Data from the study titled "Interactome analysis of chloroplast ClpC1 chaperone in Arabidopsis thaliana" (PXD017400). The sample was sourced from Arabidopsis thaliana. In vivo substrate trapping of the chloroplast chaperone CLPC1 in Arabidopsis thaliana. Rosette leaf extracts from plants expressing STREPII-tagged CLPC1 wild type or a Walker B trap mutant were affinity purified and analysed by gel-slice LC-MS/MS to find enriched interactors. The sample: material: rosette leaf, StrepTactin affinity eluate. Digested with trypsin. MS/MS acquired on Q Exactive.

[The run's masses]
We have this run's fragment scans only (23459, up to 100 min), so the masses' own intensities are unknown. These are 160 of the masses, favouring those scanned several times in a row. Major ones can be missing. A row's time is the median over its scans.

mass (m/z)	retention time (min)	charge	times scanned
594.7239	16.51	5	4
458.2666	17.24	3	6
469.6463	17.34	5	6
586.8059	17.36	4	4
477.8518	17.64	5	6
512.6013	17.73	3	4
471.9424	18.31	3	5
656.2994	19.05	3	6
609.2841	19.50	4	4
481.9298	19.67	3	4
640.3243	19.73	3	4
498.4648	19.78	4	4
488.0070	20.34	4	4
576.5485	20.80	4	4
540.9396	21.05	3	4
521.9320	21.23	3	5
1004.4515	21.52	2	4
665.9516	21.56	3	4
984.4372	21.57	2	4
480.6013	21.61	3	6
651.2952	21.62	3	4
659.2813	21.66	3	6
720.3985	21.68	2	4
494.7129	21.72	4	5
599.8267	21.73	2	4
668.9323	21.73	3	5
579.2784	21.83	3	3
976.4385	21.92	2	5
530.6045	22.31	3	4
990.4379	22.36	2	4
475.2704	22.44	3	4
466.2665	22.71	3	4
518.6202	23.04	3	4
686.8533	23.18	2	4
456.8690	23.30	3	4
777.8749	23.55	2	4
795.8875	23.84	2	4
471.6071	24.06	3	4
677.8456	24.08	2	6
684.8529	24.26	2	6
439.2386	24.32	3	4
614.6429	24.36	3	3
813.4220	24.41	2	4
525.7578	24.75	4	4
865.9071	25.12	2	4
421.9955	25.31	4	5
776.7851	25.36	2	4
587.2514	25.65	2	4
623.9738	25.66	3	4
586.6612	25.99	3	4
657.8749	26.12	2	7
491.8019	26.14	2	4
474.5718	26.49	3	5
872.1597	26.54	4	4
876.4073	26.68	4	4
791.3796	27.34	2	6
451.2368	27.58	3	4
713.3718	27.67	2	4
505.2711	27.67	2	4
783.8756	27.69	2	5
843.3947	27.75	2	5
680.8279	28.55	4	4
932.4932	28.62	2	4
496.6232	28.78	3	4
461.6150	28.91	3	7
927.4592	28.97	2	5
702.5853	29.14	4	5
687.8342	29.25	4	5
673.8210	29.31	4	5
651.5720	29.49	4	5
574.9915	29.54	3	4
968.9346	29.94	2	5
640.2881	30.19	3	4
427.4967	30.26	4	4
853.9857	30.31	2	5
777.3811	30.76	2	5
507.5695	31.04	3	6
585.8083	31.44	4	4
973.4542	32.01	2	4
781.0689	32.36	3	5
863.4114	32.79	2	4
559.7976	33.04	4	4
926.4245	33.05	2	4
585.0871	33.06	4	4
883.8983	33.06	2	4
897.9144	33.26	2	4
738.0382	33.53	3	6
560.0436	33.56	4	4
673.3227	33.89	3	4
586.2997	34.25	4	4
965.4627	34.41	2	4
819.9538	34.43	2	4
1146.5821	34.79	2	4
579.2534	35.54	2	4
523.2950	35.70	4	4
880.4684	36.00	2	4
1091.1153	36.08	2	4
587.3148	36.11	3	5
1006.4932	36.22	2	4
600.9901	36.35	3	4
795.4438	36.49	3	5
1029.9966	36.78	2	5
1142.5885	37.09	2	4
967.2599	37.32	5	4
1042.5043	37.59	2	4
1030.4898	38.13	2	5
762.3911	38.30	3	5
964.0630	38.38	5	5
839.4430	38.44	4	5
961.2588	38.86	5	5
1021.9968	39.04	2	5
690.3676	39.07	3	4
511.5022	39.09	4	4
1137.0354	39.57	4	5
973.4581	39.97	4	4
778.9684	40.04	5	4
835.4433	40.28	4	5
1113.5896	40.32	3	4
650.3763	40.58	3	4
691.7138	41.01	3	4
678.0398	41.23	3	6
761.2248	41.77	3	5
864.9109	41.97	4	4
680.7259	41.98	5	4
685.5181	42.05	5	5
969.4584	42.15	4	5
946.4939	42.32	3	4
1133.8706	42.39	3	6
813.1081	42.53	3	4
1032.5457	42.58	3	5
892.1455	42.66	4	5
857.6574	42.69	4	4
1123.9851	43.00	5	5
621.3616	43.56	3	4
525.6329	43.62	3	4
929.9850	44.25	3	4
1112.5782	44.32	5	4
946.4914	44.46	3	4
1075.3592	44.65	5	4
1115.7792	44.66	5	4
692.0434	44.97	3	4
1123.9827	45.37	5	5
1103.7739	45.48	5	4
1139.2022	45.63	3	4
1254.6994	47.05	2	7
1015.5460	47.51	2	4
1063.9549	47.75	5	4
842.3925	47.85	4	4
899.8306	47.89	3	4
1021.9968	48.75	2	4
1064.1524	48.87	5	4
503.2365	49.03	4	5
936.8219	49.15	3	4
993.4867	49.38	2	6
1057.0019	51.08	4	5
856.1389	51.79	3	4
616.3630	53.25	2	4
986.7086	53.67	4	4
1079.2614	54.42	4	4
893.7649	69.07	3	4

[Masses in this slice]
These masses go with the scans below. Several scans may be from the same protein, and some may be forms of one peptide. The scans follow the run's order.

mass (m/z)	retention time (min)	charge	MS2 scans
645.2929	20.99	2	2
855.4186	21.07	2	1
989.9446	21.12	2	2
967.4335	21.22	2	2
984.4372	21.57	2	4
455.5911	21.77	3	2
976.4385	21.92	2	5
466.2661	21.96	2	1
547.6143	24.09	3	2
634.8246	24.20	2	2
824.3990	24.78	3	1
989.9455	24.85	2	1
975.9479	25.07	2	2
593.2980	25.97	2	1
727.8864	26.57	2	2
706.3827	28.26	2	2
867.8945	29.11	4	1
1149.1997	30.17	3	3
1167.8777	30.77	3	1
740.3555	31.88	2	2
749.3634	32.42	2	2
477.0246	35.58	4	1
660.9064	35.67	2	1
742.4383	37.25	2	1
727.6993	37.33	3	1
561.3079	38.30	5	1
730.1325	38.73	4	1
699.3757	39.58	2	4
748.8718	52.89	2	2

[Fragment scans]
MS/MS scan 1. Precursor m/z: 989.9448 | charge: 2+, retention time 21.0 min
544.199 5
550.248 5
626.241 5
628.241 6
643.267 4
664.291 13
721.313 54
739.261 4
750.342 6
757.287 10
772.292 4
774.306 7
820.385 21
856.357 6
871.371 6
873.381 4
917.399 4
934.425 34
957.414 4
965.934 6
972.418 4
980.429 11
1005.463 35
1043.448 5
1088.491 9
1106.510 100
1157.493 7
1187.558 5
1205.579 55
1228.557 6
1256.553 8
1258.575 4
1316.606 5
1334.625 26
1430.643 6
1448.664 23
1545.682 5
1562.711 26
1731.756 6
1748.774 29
Peptide candidates:
* MVGENNEVTANVGGGSS[+27.9949]SNK, less likely
* MVGENNEVTANVGGGSSS[+27.9949]NK, less likely
* MVGENNEVTANVGGGS[+27.9949]SSNK, less likely
Localization is not certain.
Protein: Chaperone protein ClpC1, chloroplastic (CLPC1, Q9FI56)
Interpreted peaks, assuming the first:
- y5, 550.25
- b6-17, 628.24
- y7, 664.29
- y8, 721.31
- b7-17, 757.29
- b7, 774.31
- y9, 820.39
- b8-17, 856.36
- b8, 873.38
- y10-17, 917.40
- y10, 934.43
- y11, 1005.46
- y12-18, 1088.49
- y12, 1106.51
- y13-18, 1187.56
- y13, 1205.58
- b12, 1258.58
- y14-18, 1316.61
- y14, 1334.63
- y15-18, 1430.64
- y15, 1448.66
- y16-17, 1545.68
- y16, 1562.71
- y18-17, 1731.76
- y18, 1748.77

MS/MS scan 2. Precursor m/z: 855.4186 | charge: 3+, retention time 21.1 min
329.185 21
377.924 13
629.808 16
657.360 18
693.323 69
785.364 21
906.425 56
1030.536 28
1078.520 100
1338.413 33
Peptide candidates:
* TQVIRM[+15.9949]VGENNEVTANVGGGSSSNK, highly likely
Protein: Chaperone protein ClpC1, chloroplastic (CLPC1, Q9FI56)
Interpreted peaks:
- b3, 329.19
- b11^2+, 629.81
- y8, 693.32
- y10, 906.43
- b9, 1030.54
- y12, 1078.52

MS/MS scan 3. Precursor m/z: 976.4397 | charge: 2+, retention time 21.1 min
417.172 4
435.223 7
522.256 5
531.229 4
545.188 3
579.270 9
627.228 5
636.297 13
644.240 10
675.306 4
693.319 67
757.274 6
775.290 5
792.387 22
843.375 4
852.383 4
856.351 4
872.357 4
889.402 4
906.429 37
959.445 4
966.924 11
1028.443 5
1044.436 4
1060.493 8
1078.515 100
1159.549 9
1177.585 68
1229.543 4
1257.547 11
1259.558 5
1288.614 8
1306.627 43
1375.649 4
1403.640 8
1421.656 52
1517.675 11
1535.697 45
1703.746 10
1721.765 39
Against scan 2, the neutral mass is about 612.37 Da lighter. The peaks in common include scan 2's y8, y10 and y12.
Peptide candidates:
* MVGENN[+0.9840]EVTANVGGGSSSNK, almost certain
Protein: Chaperone protein ClpC1, chloroplastic (CLPC1, Q9FI56)
Interpreted peaks:
- y4, 435.22
- y5, 522.26
- b5, 531.23
- y6, 579.27
- y7, 636.30
- y8-18, 675.31
- y8, 693.32
- b7, 775.29
- y9, 792.39
- y18-18^2+, 852.38
- b8-18, 856.35
- y10-17, 889.40
- y10, 906.43
- b10-18, 1028.44
- y12, 1078.52
- y13, 1177.59
- b12, 1259.56
- y14-18, 1288.61
- y14, 1306.63
- y15-18, 1403.64
- y15, 1421.66
- y16, 1535.70
- y18-18, 1703.75
- y18, 1721.77

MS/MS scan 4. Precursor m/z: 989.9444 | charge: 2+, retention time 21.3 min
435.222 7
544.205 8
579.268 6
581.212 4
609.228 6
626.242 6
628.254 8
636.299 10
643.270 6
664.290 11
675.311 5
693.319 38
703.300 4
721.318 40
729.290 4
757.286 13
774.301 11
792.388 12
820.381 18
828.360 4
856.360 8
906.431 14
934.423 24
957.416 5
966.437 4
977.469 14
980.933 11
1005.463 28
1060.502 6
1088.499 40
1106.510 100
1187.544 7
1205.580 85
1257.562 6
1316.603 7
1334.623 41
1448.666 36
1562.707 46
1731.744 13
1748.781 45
Relative to scan 3, this peptide measures about 27.01 Da heavier. Shared peaks include scan 3's y4, y7, y8, y9 and y10. Moved by the same mass: scan 3's y15 to 1448.67, y16 to 1562.71, y18 to 1748.78.
Peptide candidates:
* MVGENNEVT[+27.9949]ANVGGGSSSNK, more likely than not
* MVGENNEVTANVGGGS[+27.9949]SSNK, less likely
Localization is not certain.
Protein: Chaperone protein ClpC1, chloroplastic (CLPC1, Q9FI56), if the peptide is right
Interpreted peaks, assuming the first:
- y4, 435.22
- y7, 636.30
- y8-18, 675.31
- y8, 693.32
- b7-17, 757.29
- y9, 792.39
- b8-17, 856.36
- y10, 906.43
- y11, 977.47
- precursor-18^2+, 980.93
- y12-18, 1088.50
- y12, 1106.51
- y13, 1205.58
- y14-18, 1316.60
- y14, 1334.62
- y15, 1448.67
- y16, 1562.71
- y18-17, 1731.74
- y18, 1748.78

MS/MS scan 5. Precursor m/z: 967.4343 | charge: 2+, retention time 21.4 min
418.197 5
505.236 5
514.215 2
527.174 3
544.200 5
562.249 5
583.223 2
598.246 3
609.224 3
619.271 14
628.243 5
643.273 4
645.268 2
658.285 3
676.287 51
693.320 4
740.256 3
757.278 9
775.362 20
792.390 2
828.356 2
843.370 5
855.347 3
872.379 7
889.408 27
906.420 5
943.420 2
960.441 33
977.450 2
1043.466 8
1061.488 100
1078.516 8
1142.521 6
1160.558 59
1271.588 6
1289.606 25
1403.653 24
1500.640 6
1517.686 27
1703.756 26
Peptide candidates: unassigned

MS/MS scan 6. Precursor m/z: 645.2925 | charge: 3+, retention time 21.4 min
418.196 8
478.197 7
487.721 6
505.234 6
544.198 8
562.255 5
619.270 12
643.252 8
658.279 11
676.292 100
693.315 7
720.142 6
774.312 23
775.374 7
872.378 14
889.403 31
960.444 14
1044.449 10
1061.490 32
Peptide candidates:
* MVGENNEVTANVGGGSSSN[-17.0265]K, about even
Protein: Chaperone protein ClpC1, chloroplastic (CLPC1, Q9FI56), if the peptide is right
Interpreted peaks:
- y4, 418.20
- y6, 562.26
- y7, 619.27
- y8-18, 658.28
- y8, 676.29
- y15-18^2+, 693.32
- b7, 774.31
- y10-17, 872.38
- y10, 889.40
- y11, 960.44
- y12, 1061.49

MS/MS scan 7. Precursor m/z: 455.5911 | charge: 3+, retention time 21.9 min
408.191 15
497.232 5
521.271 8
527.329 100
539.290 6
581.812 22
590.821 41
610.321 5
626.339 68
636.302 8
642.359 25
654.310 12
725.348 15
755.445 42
Peptide candidates:
* LAEE[-18.0106]GKLDPVVGR, less likely
* LAE[-18.0106]EGKLDPVVGR, less likely
Localization is not certain.
Protein: Chaperone protein ClpC1, chloroplastic (CLPC1, Q9FI56) (or a close relative), if the peptide is right
Interpreted peaks, assuming the first:
- y5, 527.33
- y11-18^2+, 581.81
- y11^2+, 590.82
- b6, 610.32
- y12^2+, 626.34
- y6, 642.36
- y7, 755.45

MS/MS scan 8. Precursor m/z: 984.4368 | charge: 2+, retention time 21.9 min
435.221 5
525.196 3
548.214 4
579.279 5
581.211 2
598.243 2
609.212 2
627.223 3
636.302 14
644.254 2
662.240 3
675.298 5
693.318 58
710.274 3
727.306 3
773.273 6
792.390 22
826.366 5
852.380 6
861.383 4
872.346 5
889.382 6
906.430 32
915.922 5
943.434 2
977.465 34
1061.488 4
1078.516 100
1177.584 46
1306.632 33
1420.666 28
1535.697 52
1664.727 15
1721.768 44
Compared with scan 3, the neutral mass is about 15.99 Da heavier. The peaks in common include that scan's y8, y9, y10, y12, y13, y14, y16 and y18.
Peptide candidates:
* M[+15.9949]VGEN[+0.9840]NEVTANVGGGSSSNK, highly likely
Protein: Chaperone protein ClpC1, chloroplastic (CLPC1, Q9FI56)
Interpreted peaks:
- y4, 435.22
- y6, 579.28
- y7, 636.30
- b6, 662.24
- y8-18, 675.30
- y8, 693.32
- b7-18, 773.27
- y9, 792.39
- b8-64, 826.37
- y18-18^2+, 852.38
- y18^2+, 861.38
- b8-18, 872.35
- y10, 906.43
- y11, 977.47
- y12-17, 1061.49
- y12, 1078.52
- y13, 1177.58
- y14, 1306.63
- y15, 1420.67
- y16, 1535.70
- y17, 1664.73
- y18, 1721.77

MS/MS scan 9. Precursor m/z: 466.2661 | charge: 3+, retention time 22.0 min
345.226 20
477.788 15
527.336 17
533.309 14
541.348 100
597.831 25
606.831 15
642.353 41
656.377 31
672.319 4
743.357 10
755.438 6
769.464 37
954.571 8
Peptide candidates: unassigned

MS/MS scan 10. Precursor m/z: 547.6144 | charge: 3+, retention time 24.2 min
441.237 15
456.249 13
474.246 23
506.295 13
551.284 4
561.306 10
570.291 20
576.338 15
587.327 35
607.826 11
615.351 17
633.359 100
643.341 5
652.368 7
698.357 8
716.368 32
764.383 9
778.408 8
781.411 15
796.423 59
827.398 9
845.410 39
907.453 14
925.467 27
Peptide candidates:
* KM[+15.9949]PTLEEYGTNLTK, highly likely
Protein: Chaperone protein ClpC1, chloroplastic (CLPC1, Q9FI56) (or a close relative)
Interpreted peaks:
- PTLE internal, 441.24
- y5, 576.34
- b5, 587.33
- y6-18, 615.35
- y6, 633.36
- b6-64, 652.37
- b6-18, 698.36
- b6, 716.37
- y7-18, 778.41
- b7-64, 781.41
- y7, 796.42
- b7-18, 827.40
- b7, 845.41
- y8-18, 907.45
- y8, 925.47

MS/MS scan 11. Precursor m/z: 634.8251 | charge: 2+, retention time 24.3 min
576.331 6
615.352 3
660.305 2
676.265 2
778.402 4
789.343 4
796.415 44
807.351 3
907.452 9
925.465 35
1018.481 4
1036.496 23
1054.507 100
Relative to scan 10, the neutral mass is about 372.19 Da lighter. The peaks in common include scan 10's y5, y7 and y8.
Peptide candidates:
* TLEEYGTNLTK, highly likely
Protein: Chaperone protein ClpC1, chloroplastic (CLPC1, Q9FI56) (or a close relative)
Interpreted peaks:
- y5, 576.33
- y6-18, 615.35
- y7-18, 778.40
- y7, 796.42
- y8-18, 907.45
- y8, 925.47
- y9-18, 1036.50
- y9, 1054.51

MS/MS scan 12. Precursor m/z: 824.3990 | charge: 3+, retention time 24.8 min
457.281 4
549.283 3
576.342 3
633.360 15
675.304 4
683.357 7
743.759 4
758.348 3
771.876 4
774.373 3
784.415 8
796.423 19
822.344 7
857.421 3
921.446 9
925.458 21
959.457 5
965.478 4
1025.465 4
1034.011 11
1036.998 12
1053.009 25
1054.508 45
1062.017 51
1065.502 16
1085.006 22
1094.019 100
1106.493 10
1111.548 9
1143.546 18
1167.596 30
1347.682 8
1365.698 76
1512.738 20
Relative to scan 10, the neutral mass is about 830.35 Da heavier. Shared peaks include scan 10's y5, y6, y7 and y8.
Peptide candidates:
* ANVGGGSSSNKM[+15.9949]PTLEEYGTNLTK, almost certain
Protein: Chaperone protein ClpC1, chloroplastic (CLPC1, Q9FI56)
Interpreted peaks:
- y4-18, 457.28
- y5, 576.34
- y6, 633.36
- y12^2+, 683.36
- y7, 796.42
- y16^2+, 921.45
- y8, 925.46
- b11, 959.46
- y19^2+, 1037.00
- y9, 1054.51
- y21-64^2+, 1062.02
- y20^2+, 1065.50
- y21-18^2+, 1085.01
- y21^2+, 1094.02
- b12, 1106.49
- y22-64^2+, 1111.55
- y22^2+, 1143.55
- y10, 1167.60
- y12-18, 1347.68
- y12, 1365.70
- y13, 1512.74

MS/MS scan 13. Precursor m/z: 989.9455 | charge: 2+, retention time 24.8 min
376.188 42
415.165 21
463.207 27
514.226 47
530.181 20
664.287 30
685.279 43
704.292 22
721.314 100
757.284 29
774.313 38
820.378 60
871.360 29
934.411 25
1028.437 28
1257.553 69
Peptide candidates:
* MVGENNEVTANVGGGSSS[+27.9949]NK, less likely
* MVGENNEVTANVGGGSS[+27.9949]SNK, less likely
* MVGENNEVTANVGGGS[+27.9949]SSNK, less likely
Localization is not certain.
Protein: Chaperone protein ClpC1, chloroplastic (CLPC1, Q9FI56), if the peptide is right
Interpreted peaks, assuming the first:
- y3, 376.19
- y4, 463.21
- y7, 664.29
- y8-17, 704.29
- y8, 721.31
- b7-17, 757.28
- b7, 774.31
- y9, 820.38
- y10, 934.41
- b10-17, 1028.44

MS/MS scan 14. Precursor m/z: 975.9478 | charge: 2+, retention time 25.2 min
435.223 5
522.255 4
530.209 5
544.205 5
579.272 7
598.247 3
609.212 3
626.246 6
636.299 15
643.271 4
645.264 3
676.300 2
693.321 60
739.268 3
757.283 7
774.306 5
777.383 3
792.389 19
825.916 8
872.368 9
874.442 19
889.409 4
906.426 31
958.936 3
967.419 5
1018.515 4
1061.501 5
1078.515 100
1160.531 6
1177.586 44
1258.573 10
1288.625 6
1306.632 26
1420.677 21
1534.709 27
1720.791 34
Compared with scan 3, the neutral mass is about 0.98 Da lighter. Shared peaks include scan 3's y6, y7, y8, y9, y10, y12, y13 and y14. Moved by the same mass: scan 3's b7 to 774.31, b12 to 1258.57, y15 to 1420.68, y16 to 1534.71, y18 to 1720.79.
Peptide candidates:
* MVGENNEVTANVGGGSSSNK, almost certain
Protein: Chaperone protein ClpC1, chloroplastic (CLPC1, Q9FI56)
Interpreted peaks:
- y4, 435.22
- y5, 522.26
- y6, 579.27
- y7, 636.30
- b6, 645.26
- y8-17, 676.30
- y8, 693.32
- b7-17, 757.28
- b7, 774.31
- y9, 792.39
- y10-17, 889.41
- y10, 906.43
- y12-17, 1061.50
- y12, 1078.52
- y13, 1177.59
- b12, 1258.57
- y14-18, 1288.63
- y14, 1306.63
- y15, 1420.68
- y16, 1534.71
- y18, 1720.79

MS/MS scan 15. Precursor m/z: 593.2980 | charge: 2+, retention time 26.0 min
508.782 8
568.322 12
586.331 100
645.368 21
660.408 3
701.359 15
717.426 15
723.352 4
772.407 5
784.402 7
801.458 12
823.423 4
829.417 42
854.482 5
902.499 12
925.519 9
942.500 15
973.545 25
Peptide candidates:
* ENLGADPSNIR, almost certain
Protein: Chaperone protein ClpC1, chloroplastic (CLPC1, Q9FI56) (or a close relative)
Interpreted peaks:
- y5-18, 568.32
- y5, 586.33
- y6, 701.36
- y8, 829.42
- y9, 942.50

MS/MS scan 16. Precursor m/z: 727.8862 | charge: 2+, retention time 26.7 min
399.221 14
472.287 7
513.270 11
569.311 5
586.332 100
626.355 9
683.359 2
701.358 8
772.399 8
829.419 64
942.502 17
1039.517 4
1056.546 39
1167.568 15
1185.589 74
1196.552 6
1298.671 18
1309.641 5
Compared with scan 15, the neutral mass is about 269.18 Da heavier. Shared peaks include scan 15's y5, y6, y8 and y9.
Peptide candidates:
* [+57.0215]-VLENLGADPSNIR, highly likely
Protein: Chaperone protein ClpC1, chloroplastic (CLPC1, Q9FI56) (or a close relative)
Interpreted peaks:
- b3, 399.22
- b4, 513.27
- y5-17, 569.31
- y5, 586.33
- b5, 626.36
- y6, 701.36
- y7, 772.40
- y8, 829.42
- y9, 942.50
- y10-17, 1039.52
- y10, 1056.55
- b11, 1167.57
- y11, 1185.59
- y12, 1298.67

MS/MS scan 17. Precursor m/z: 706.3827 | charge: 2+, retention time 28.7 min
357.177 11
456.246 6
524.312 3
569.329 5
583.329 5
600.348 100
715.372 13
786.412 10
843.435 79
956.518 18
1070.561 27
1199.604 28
Peptide candidates:
* VLENLGADPSNIR[+14.0157], more likely than not
Protein: Chaperone protein ClpC1, chloroplastic (CLPC1, Q9FI56) (or a close relative), if the peptide is right
Interpreted peaks:
- LEN internal, 357.18
- b4, 456.25
- b5, 569.33
- y5, 600.35
- y6, 715.37
- y7, 786.41
- y8, 843.44
- y9, 956.52
- y10, 1070.56
- y11, 1199.60

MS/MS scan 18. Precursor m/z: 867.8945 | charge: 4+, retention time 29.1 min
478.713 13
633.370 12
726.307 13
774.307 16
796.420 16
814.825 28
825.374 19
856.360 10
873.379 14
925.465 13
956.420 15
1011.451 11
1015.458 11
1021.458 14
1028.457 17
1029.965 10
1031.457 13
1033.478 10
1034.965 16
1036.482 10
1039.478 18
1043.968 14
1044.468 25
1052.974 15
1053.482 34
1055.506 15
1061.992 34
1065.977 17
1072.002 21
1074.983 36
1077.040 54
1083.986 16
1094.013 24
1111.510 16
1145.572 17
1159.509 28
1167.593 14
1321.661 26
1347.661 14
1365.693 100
Peptide candidates: unknown

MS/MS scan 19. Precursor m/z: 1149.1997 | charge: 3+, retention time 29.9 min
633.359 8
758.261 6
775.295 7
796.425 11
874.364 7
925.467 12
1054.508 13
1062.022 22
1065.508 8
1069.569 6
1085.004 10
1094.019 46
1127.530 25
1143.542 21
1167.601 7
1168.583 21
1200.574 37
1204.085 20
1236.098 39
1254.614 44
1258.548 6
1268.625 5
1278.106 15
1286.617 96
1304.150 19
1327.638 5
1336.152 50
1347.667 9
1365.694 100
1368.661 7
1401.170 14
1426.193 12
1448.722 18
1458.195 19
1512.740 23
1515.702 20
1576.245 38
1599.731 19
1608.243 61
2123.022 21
Compared with scan 12, this peptide measures about 974.40 Da heavier. The peaks in common include scan 12's y7, y8, y9, y10, y12, y13, y20^2+ and y21^2+.
Peptide candidates:
* MVGENN[+0.9840]EVTANVGGGSSSNKM[+15.9949]PTLEEYGTNLTK, about even
* MVGEN[+0.9840]NEVTANVGGGSSSNKM[+15.9949]PTLEEYGTNLTK, less likely
Localization is not certain.
Protein: Chaperone protein ClpC1, chloroplastic (CLPC1, Q9FI56), if the peptide is right
Interpreted peaks, assuming the first:
- y6, 633.36
- b7-17, 758.26
- b7, 775.30
- y7, 796.43
- b8, 874.36
- y8, 925.47
- y9, 1054.51
- y21-64^2+, 1062.02
- y20^2+, 1065.51
- y21^2+, 1094.02
- y10, 1167.60
- y23-64^2+, 1168.58
- y23^2+, 1200.57
- y24^2+, 1236.10
- y25-64^2+, 1254.61
- y25-17^2+, 1278.11
- y25^2+, 1286.62
- y26-64^2+, 1304.15
- y26-17^2+, 1327.64
- y26^2+, 1336.15
- y12, 1365.69
- y28-64^2+, 1426.19
- y28^2+, 1458.20
- y13, 1512.74
- y31-64^2+, 1576.25
- b31^2+, 1599.73
- y31^2+, 1608.24
- y21-64, 2123.02

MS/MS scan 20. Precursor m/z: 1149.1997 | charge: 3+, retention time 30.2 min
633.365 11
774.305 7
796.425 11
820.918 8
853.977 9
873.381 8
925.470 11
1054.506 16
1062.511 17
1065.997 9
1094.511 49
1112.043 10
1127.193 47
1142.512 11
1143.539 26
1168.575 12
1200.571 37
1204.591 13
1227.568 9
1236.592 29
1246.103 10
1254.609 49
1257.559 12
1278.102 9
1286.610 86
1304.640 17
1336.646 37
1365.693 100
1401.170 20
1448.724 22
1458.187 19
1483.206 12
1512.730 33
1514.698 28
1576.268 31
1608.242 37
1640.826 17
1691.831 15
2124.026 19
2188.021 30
Against scan 12, this peptide measures about 974.40 Da heavier. The peaks in common include scan 12's y6, y7, y8, y9, y12 and y13.
Peptide candidates:
* MVGENNEVTANVGGGSSSN[+0.9840]KM[+15.9949]PTLEEYGTNLTK, highly likely
Protein: Chaperone protein ClpC1, chloroplastic (CLPC1, Q9FI56)
Interpreted peaks:
- y6, 633.37
- b7, 774.31
- y7, 796.43
- y14^2+, 820.92
- b8, 873.38
- y8, 925.47
- y9, 1054.51
- y21-64^2+, 1062.51
- y20^2+, 1066.00
- y21^2+, 1094.51
- y24-64^2+, 1204.59
- y24-18^2+, 1227.57
- y24^2+, 1236.59
- y25-18^2+, 1278.10
- y26-64^2+, 1304.64
- y26^2+, 1336.65
- y12, 1365.69
- y27^2+, 1401.17
- y13-64, 1448.72
- y28^2+, 1458.19
- y13, 1512.73
- y31^2+, 1608.24
- y14, 1640.83
- y21-64, 2124.03
- y21, 2188.02

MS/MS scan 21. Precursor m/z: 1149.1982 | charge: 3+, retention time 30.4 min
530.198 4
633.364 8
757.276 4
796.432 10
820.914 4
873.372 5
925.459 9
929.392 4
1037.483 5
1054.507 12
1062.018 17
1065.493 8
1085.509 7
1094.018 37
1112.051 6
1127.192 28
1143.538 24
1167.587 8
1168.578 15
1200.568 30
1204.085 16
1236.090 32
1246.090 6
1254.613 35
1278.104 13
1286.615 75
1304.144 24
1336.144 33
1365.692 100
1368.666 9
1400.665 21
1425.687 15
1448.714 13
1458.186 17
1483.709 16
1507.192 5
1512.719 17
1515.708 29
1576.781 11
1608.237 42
Same precursor as scan 20 and at about the same time. A modification may sit on another residue here, which would move the fragments between the two sites. Recurring here: scan 20's y7, y8, y9, y12, y13, y14^2+, y28^2+ and y31^2+.
Peptide candidates:
* MVGENN[+0.9840]EVTANVGGGSSSNKM[+15.9949]PTLEEYGTNLTK, highly likely
* MVGEN[+0.9840]NEVTANVGGGSSSNKM[+15.9949]PTLEEYGTNLTK, less likely
Localization is not certain.
Protein: Chaperone protein ClpC1, chloroplastic (CLPC1, Q9FI56)
Interpreted peaks, assuming the first:
- y6, 633.36
- b7-18, 757.28
- y7, 796.43
- y14^2+, 820.91
- y8, 925.46
- y9-17, 1037.48
- y9, 1054.51
- y21-64^2+, 1062.02
- y20^2+, 1065.49
- y21-17^2+, 1085.51
- y21^2+, 1094.02
- y22^2+, 1143.54
- y10, 1167.59
- y23-64^2+, 1168.58
- y23^2+, 1200.57
- y24-64^2+, 1204.09
- y24^2+, 1236.09
- y25-64^2+, 1254.61
- y25-17^2+, 1278.10
- y25^2+, 1286.62
- y26-64^2+, 1304.14
- y26^2+, 1336.14
- y12, 1365.69
- y27-64^2+, 1368.67
- y27^2+, 1400.67
- y28^2+, 1458.19
- y13, 1512.72
- y31^2+, 1608.24

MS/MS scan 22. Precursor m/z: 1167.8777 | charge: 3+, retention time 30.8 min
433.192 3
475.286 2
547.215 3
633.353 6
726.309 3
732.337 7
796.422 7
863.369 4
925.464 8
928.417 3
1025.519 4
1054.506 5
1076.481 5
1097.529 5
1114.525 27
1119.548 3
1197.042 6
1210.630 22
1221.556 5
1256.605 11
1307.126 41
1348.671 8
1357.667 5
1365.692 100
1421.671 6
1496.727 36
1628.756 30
Peptide candidates:
* M[+15.9949]VGENNEVTANVGGGSSSNK[+57.0215]MPTLEEYGTNLTK, less likely
Protein: Chaperone protein ClpC1, chloroplastic (CLPC1, Q9FI56), if the peptide is right
Interpreted peaks:
- y4, 475.29
- b5, 547.22
- y6, 633.35
- b7-64, 726.31
- y7, 796.42
- y8, 925.46
- y9, 1054.51
- y21^2+, 1114.53
- y24^2+, 1256.61
- y25^2+, 1307.13
- y12-17, 1348.67
- y12, 1365.69
- y13, 1496.73

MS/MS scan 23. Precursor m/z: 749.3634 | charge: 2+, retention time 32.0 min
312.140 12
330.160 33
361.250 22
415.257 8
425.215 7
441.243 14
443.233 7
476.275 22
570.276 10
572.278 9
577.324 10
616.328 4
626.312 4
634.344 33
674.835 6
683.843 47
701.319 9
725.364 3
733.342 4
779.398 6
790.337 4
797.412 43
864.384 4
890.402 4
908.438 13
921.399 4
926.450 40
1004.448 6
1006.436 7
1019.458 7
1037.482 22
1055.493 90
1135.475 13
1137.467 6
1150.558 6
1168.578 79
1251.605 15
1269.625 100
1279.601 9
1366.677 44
Peptide candidates:
* MPTLEEYGTN[+0.9840]LTK, almost certain
Protein: Chaperone protein ClpC1, chloroplastic (CLPC1, Q9FI56) (or a close relative)
Interpreted peaks:
- b3-18, 312.14
- y3, 361.25
- b4, 443.23
- y4, 476.28
- PTLEE internal, 570.28
- b5, 572.28
- y5, 577.32
- y6-18, 616.33
- y11-18^2+, 626.31
- y6, 634.34
- y12-18^2+, 674.84
- y12^2+, 683.84
- b6, 701.32
- PTLEEY internal, 733.34
- y7-18, 779.40
- y7, 797.41
- b7, 864.38
- y8-18, 908.44
- b8, 921.40
- y8, 926.45
- b9-18, 1004.45
- y9-18, 1037.48
- y9, 1055.49
- y10-18, 1150.56
- y10, 1168.58
- y11-18, 1251.61
- y11, 1269.63
- y12, 1366.68

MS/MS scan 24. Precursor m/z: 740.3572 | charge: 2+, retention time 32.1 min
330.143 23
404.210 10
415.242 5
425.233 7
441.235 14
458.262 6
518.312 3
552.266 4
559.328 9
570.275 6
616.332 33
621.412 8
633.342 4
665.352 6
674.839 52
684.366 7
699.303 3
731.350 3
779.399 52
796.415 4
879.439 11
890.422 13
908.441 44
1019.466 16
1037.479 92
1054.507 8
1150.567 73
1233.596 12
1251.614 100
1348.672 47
Peptide candidates: none found

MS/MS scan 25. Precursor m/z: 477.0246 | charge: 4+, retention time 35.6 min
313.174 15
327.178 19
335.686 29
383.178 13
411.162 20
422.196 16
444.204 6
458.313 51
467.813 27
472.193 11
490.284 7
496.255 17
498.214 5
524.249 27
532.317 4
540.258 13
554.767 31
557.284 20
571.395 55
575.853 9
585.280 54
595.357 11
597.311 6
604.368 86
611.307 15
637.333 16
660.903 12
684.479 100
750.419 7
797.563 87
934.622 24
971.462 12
Peptide candidates:
* LGHNYIGSEHLLLGLLR, almost certain
Protein: Chaperone protein ClpC1, chloroplastic (CLPC1, Q9FI56) (or a close relative)
Interpreted peaks:
- GSEH internal, 411.16
- y4, 458.31
- y8^2+, 467.81
- GHNY internal, 472.19
- b10^2+, 554.77
- a5, 557.28
- y5, 571.40
- y10^2+, 575.85
- b5, 585.28
- y11-18^2+, 595.36
- y11^2+, 604.37
- b11^2+, 611.31
- y12^2+, 660.90
- y6, 684.48
- y7, 797.56
- y8, 934.62
- b9, 971.46

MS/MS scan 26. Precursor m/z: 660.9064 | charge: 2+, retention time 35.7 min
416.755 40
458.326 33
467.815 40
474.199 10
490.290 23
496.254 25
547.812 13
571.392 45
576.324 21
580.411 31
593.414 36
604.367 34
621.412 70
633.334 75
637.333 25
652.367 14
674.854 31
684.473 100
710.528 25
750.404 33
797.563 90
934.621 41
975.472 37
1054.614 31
Compared with scan 25, this peptide measures about 584.27 Da lighter. The peaks in common include that scan's y5, y6, y7, y8, y8^2+ and y11^2+.
Peptide candidates:
* IGSEHLLLGLLR, highly likely
Protein: Chaperone protein ClpC1, chloroplastic (CLPC1, Q9FI56) (or a close relative)
Interpreted peaks:
- y8^2+, 467.82
- y5, 571.39
- y11^2+, 604.37
- b6, 637.33
- y6, 684.47
- b7, 750.40
- y7, 797.56
- y8, 934.62

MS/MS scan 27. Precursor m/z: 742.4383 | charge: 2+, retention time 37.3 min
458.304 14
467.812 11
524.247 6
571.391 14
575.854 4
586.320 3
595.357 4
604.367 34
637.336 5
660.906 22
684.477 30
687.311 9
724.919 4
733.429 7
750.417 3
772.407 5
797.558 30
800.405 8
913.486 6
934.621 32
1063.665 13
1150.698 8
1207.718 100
Relative to scan 26, this peptide measures about 163.06 Da heavier. Recurring here: that scan's y5, y6, y7, y8, y8^2+ and y11^2+. Shifted by that mass: that scan's b6 to 800.41 (b7 here), b7 to 913.49 (b8 here).
Peptide candidates:
* YIGSEHLLLGLLR, almost certain
Protein: Chaperone protein ClpC1, chloroplastic (CLPC1, Q9FI56) (or a close relative)
Interpreted peaks:
- y4, 458.30
- y8^2+, 467.81
- y5, 571.39
- y10^2+, 575.85
- y11-18^2+, 595.36
- y11^2+, 604.37
- y12^2+, 660.91
- y6, 684.48
- b6, 687.31
- precursor-18^2+, 733.43
- y7, 797.56
- b7, 800.41
- b8, 913.49
- y8, 934.62
- y9, 1063.67
- y10, 1150.70
- y11, 1207.72

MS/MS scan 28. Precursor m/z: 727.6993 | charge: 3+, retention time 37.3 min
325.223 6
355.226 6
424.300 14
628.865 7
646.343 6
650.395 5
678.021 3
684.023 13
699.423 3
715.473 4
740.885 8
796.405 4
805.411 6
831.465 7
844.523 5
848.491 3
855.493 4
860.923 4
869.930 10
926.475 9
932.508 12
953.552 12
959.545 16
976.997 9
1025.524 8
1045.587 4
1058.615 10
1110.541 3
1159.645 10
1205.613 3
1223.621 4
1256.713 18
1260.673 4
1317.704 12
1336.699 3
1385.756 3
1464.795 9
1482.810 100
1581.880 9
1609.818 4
Compared with scan 23, the neutral mass is about 683.36 Da heavier. Shifted by that mass, divided by the ion's charge: scan 23's y4 to 1159.65 (y10 here), y5 to 1260.67 (y11 here), y6 to 1317.70 (y12 here), y8 to 1609.82 (y14 here), y12^2+ to 1025.52 (y18^2+ here).
Peptide candidates:
* MPTLEEYGTNLTK[+57.0215]LAEEGK, highly likely
Protein: Chaperone protein ClpC1, chloroplastic (CLPC1, Q9FI56) (or a close relative)
Interpreted peaks:
- y6, 646.34
- y18^3+, 684.02
- y13^2+, 740.89
- y14-18^2+, 796.41
- y14^2+, 805.41
- y7, 831.47
- y15-18^2+, 860.92
- y15^2+, 869.93
- y16^2+, 926.48
- y8, 932.51
- y17^2+, 977.00
- y18^2+, 1025.52
- y9, 1045.59
- y10, 1159.65
- y11, 1260.67
- y12, 1317.70
- y14, 1609.82

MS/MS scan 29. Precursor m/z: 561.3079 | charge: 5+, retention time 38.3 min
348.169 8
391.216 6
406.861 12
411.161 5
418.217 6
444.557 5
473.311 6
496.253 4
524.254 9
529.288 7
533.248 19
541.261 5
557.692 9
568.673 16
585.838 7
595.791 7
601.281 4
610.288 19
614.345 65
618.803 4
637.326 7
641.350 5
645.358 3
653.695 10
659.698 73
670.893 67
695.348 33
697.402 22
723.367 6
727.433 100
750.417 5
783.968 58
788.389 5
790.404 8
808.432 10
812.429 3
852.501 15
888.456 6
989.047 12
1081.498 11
Peptide candidates:
* QLGHNYIGSEHLLLGLLREGEGVAAR, highly likely
Protein: Chaperone protein ClpC1, chloroplastic (CLPC1, Q9FI56) (or a close relative)
Interpreted peaks:
- b6-18^2+, 348.17
- GSEH internal, 411.16
- b4-18, 418.22
- y10^2+, 529.29
- b5-17, 533.25
- b10-18^2+, 541.26
- y16^3+, 568.67
- y11^2+, 585.84
- b11-17^2+, 610.29
- y12^2+, 614.35
- b11^2+, 618.80
- y19^3+, 659.70
- y13^2+, 670.89
- y20^3+, 697.40
- b13-17^2+, 723.37
- y14^2+, 727.43
- y15^2+, 783.97
- y8, 788.39
- y16^2+, 852.50
- y19^2+, 989.05
- b10-18, 1081.50

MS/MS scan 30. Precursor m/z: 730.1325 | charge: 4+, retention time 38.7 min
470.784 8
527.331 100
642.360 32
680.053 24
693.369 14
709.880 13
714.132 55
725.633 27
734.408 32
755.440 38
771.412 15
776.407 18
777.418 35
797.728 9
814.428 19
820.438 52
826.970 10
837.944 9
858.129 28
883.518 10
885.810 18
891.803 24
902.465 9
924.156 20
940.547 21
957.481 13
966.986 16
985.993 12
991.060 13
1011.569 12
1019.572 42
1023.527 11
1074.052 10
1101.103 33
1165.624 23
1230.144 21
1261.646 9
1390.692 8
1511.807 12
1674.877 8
Peptide candidates: no reliable match

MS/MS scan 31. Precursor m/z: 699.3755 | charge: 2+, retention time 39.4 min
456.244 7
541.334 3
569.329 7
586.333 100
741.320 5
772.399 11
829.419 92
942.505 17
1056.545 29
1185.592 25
Compared with scan 16, the neutral mass is about 57.02 Da lighter. The peaks in common include scan 16's y5, y7, y8, y9, y10 and y11. Shifted by that mass: scan 16's b4 to 456.24, b5 to 569.33.
Peptide candidates:
* VLENLGADPSNIR, almost certain
Protein: Chaperone protein ClpC1, chloroplastic (CLPC1, Q9FI56) (or a close relative)
Interpreted peaks:
- b4, 456.24
- a5, 541.33
- b5, 569.33
- y5, 586.33
- y7, 772.40
- y8, 829.42
- y9, 942.51
- y10, 1056.55
- y11, 1185.59

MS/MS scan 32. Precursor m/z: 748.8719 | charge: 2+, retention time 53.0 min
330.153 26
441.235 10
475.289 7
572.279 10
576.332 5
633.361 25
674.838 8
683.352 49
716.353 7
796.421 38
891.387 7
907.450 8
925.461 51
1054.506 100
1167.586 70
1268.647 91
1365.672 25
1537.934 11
Relative to scan 23, the neutral mass is about 0.98 Da lighter. Recurring here: scan 23's b5. Shifted by that mass: that scan's y4 to 475.29, y5 to 576.33, y6 to 633.36, y7 to 796.42, y8 to 925.46.
Peptide candidates:
* MPTLEEYGTNLTK, almost certain
Protein: Chaperone protein ClpC1, chloroplastic (CLPC1, Q9FI56) (or a close relative)
Interpreted peaks:
- b3, 330.15
- PTLE internal, 441.24
- y4, 475.29
- b5, 572.28
- y5, 576.33
- y6, 633.36
- y12-17^2+, 674.84
- y12^2+, 683.35
- y7, 796.42
- y8-18, 907.45
- y8, 925.46
- y9, 1054.51
- y10, 1167.59
- y11, 1268.65
- y12, 1365.67

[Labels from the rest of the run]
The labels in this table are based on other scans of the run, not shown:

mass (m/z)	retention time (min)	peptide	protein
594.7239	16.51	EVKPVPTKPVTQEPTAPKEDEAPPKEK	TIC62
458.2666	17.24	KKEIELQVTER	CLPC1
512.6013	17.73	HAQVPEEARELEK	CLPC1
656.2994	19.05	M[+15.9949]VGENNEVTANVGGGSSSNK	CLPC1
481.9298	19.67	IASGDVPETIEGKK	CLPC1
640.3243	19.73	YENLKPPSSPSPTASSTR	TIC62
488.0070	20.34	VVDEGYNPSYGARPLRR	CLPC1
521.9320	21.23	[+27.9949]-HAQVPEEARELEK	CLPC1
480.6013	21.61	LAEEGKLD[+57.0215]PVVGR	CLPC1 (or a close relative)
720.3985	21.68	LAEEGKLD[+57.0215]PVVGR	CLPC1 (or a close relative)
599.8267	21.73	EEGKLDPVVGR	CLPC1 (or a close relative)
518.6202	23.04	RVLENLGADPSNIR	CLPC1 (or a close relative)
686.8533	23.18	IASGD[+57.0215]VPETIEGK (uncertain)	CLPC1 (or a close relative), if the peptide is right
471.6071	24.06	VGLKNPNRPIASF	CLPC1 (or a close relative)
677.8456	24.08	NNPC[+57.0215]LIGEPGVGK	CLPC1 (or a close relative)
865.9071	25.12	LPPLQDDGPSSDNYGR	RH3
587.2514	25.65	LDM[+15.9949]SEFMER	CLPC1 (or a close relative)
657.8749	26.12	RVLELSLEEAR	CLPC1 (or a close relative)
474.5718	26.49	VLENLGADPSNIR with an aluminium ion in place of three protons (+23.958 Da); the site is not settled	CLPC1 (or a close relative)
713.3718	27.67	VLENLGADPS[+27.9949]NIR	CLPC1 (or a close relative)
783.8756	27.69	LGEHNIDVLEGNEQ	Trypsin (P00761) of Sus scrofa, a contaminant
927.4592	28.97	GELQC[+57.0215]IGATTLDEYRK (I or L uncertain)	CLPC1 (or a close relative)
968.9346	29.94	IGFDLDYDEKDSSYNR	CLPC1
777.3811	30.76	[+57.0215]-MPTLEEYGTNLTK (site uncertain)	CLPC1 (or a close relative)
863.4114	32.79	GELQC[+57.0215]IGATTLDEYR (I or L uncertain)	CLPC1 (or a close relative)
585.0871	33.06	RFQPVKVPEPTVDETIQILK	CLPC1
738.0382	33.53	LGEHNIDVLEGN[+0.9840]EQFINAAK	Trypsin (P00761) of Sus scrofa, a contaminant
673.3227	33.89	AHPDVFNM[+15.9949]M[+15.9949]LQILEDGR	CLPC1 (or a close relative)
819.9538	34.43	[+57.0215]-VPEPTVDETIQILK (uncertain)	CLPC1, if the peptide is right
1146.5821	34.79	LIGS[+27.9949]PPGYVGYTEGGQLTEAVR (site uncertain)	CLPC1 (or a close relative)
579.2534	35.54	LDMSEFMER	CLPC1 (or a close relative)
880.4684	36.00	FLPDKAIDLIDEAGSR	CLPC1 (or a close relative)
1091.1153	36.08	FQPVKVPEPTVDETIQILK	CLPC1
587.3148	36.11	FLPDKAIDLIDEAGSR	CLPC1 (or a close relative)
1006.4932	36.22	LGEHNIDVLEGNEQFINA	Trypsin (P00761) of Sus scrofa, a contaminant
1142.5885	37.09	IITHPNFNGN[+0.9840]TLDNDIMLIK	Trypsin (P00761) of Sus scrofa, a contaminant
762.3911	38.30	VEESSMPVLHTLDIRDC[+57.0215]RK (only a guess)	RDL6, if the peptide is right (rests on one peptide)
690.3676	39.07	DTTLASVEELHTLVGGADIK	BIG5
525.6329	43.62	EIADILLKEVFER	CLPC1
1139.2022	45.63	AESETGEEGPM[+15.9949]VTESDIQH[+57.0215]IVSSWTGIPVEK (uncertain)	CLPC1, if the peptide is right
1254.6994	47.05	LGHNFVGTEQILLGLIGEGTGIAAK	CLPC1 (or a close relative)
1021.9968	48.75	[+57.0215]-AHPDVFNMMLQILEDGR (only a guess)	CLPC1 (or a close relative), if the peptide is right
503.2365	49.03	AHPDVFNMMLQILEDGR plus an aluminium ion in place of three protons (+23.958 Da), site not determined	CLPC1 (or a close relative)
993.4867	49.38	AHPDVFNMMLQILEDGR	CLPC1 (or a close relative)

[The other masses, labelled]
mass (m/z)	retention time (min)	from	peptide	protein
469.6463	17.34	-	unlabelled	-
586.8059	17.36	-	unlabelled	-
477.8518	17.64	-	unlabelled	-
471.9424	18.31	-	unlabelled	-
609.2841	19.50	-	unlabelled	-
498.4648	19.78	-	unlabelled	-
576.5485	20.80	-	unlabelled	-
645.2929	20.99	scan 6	MVGENNEVTANVGGGSSSN[-17.0265]K (only a guess)	CLPC1, if the peptide is right
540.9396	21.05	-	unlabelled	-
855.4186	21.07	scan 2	TQVIRM[+15.9949]VGENNEVTANVGGGSSSNK	CLPC1
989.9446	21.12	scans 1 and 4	MVGENNEVT[+27.9949]ANVGGGSSSNK (uncertain)	CLPC1, if the peptide is right
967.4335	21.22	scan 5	unlabelled	-
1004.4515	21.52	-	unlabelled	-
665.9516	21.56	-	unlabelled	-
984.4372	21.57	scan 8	M[+15.9949]VGEN[+0.9840]NEVTANVGGGSSSNK	CLPC1
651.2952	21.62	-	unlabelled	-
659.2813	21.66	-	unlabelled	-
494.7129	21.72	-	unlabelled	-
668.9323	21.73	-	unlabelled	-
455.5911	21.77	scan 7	LAEE[-18.0106]GKLDPVVGR (only a guess)	CLPC1 (or a close relative), if the peptide is right
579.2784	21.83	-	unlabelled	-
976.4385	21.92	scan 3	MVGENN[+0.9840]EVTANVGGGSSSNK	CLPC1
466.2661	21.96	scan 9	unlabelled	-
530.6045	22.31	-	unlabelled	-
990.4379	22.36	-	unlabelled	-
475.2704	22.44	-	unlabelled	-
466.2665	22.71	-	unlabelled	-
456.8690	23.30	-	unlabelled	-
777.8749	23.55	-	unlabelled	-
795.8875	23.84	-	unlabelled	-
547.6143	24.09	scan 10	KM[+15.9949]PTLEEYGTNLTK	CLPC1 (or a close relative)
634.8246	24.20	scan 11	TLEEYGTNLTK	CLPC1 (or a close relative)
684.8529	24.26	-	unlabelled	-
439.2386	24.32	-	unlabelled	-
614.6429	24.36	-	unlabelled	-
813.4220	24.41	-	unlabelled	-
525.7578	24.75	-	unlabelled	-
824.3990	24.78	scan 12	ANVGGGSSSNKM[+15.9949]PTLEEYGTNLTK	CLPC1
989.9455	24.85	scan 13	MVGENNEVTANVGGGSSS[+27.9949]NK (only a guess)	CLPC1, if the peptide is right
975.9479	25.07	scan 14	MVGENNEVTANVGGGSSSNK	CLPC1
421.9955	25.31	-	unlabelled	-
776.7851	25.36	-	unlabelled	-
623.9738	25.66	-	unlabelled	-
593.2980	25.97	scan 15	ENLGADPSNIR	CLPC1 (or a close relative)
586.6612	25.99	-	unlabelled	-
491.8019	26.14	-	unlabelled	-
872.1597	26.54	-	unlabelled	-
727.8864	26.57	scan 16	[+57.0215]-VLENLGADPSNIR	CLPC1 (or a close relative)
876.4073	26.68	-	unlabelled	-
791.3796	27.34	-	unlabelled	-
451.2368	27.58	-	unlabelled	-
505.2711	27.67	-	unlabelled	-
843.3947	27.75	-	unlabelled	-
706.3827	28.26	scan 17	VLENLGADPSNIR[+14.0157] (uncertain)	CLPC1 (or a close relative), if the peptide is right
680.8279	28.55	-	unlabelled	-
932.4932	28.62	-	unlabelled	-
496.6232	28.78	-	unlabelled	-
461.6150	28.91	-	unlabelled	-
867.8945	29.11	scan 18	unlabelled	-
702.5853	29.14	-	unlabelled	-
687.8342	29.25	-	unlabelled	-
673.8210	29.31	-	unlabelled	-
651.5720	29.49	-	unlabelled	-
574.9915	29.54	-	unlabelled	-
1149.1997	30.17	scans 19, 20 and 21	MVGENN[+0.9840]EVTANVGGGSSSNKM[+15.9949]PTLEEYGTNLTK (site uncertain)	CLPC1
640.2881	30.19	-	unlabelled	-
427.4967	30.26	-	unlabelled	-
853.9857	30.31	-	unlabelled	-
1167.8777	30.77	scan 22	M[+15.9949]VGENNEVTANVGGGSSSNK[+57.0215]MPTLEEYGTNLTK (only a guess)	CLPC1, if the peptide is right
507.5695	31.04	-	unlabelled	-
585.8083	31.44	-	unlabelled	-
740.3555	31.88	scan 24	unlabelled	-
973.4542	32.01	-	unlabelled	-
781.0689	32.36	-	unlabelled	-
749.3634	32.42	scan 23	MPTLEEYGTN[+0.9840]LTK	CLPC1 (or a close relative)
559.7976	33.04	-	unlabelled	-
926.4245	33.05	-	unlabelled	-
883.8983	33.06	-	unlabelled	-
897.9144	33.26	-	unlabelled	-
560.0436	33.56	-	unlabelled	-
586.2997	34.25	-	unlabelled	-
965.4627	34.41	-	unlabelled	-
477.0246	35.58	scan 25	LGHNYIGSEHLLLGLLR	CLPC1 (or a close relative)
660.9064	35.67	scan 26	IGSEHLLLGLLR	CLPC1 (or a close relative)
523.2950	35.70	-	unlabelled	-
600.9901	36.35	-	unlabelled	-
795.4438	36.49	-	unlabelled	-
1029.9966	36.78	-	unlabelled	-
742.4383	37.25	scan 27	YIGSEHLLLGLLR	CLPC1 (or a close relative)
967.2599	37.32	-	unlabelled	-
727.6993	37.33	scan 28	MPTLEEYGTNLTK[+57.0215]LAEEGK	CLPC1 (or a close relative)
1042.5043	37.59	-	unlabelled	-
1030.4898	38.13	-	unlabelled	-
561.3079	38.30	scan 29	QLGHNYIGSEHLLLGLLREGEGVAAR	CLPC1 (or a close relative)
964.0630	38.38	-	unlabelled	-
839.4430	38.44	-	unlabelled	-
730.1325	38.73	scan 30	unlabelled	-
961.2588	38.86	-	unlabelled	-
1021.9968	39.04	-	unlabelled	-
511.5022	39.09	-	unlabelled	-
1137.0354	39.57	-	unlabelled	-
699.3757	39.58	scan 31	VLENLGADPSNIR	CLPC1 (or a close relative)
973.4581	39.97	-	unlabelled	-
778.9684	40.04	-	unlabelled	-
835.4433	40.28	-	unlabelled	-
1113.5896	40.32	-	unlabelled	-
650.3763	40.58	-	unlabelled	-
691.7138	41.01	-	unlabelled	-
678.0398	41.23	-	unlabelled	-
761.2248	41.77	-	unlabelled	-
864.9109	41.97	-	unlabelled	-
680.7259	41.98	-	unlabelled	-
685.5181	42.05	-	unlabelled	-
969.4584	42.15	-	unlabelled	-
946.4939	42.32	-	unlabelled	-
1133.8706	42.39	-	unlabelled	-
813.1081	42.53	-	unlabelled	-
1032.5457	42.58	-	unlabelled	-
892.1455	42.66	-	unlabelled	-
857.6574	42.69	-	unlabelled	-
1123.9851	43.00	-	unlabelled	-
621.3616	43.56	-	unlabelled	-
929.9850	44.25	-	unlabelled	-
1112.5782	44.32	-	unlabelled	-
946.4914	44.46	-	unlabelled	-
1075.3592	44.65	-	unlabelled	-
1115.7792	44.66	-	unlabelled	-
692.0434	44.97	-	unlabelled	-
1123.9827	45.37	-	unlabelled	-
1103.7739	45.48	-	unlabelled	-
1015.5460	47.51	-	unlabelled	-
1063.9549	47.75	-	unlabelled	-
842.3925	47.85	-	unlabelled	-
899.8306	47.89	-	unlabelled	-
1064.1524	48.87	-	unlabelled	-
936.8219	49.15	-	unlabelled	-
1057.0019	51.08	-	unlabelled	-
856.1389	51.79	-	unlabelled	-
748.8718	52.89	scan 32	MPTLEEYGTNLTK	CLPC1 (or a close relative)
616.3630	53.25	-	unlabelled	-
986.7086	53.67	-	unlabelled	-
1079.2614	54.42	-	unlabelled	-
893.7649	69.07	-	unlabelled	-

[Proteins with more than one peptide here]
- Scans 1, 2, 3, 8, 10, 11, 12, 14, 15, 16, 20, 21, 23, 25, 26, 27, 28, 29, 31 and 32: 14 peptides of Chaperone protein ClpC1, chloroplastic (CLPC1, Q9FI56). These scans cover residues 190-272 of its 929 residues. 10 of the peptides could also come from a close relative. Scans 4, 6, 7, 13, 17, 19 and 22 may belong here too.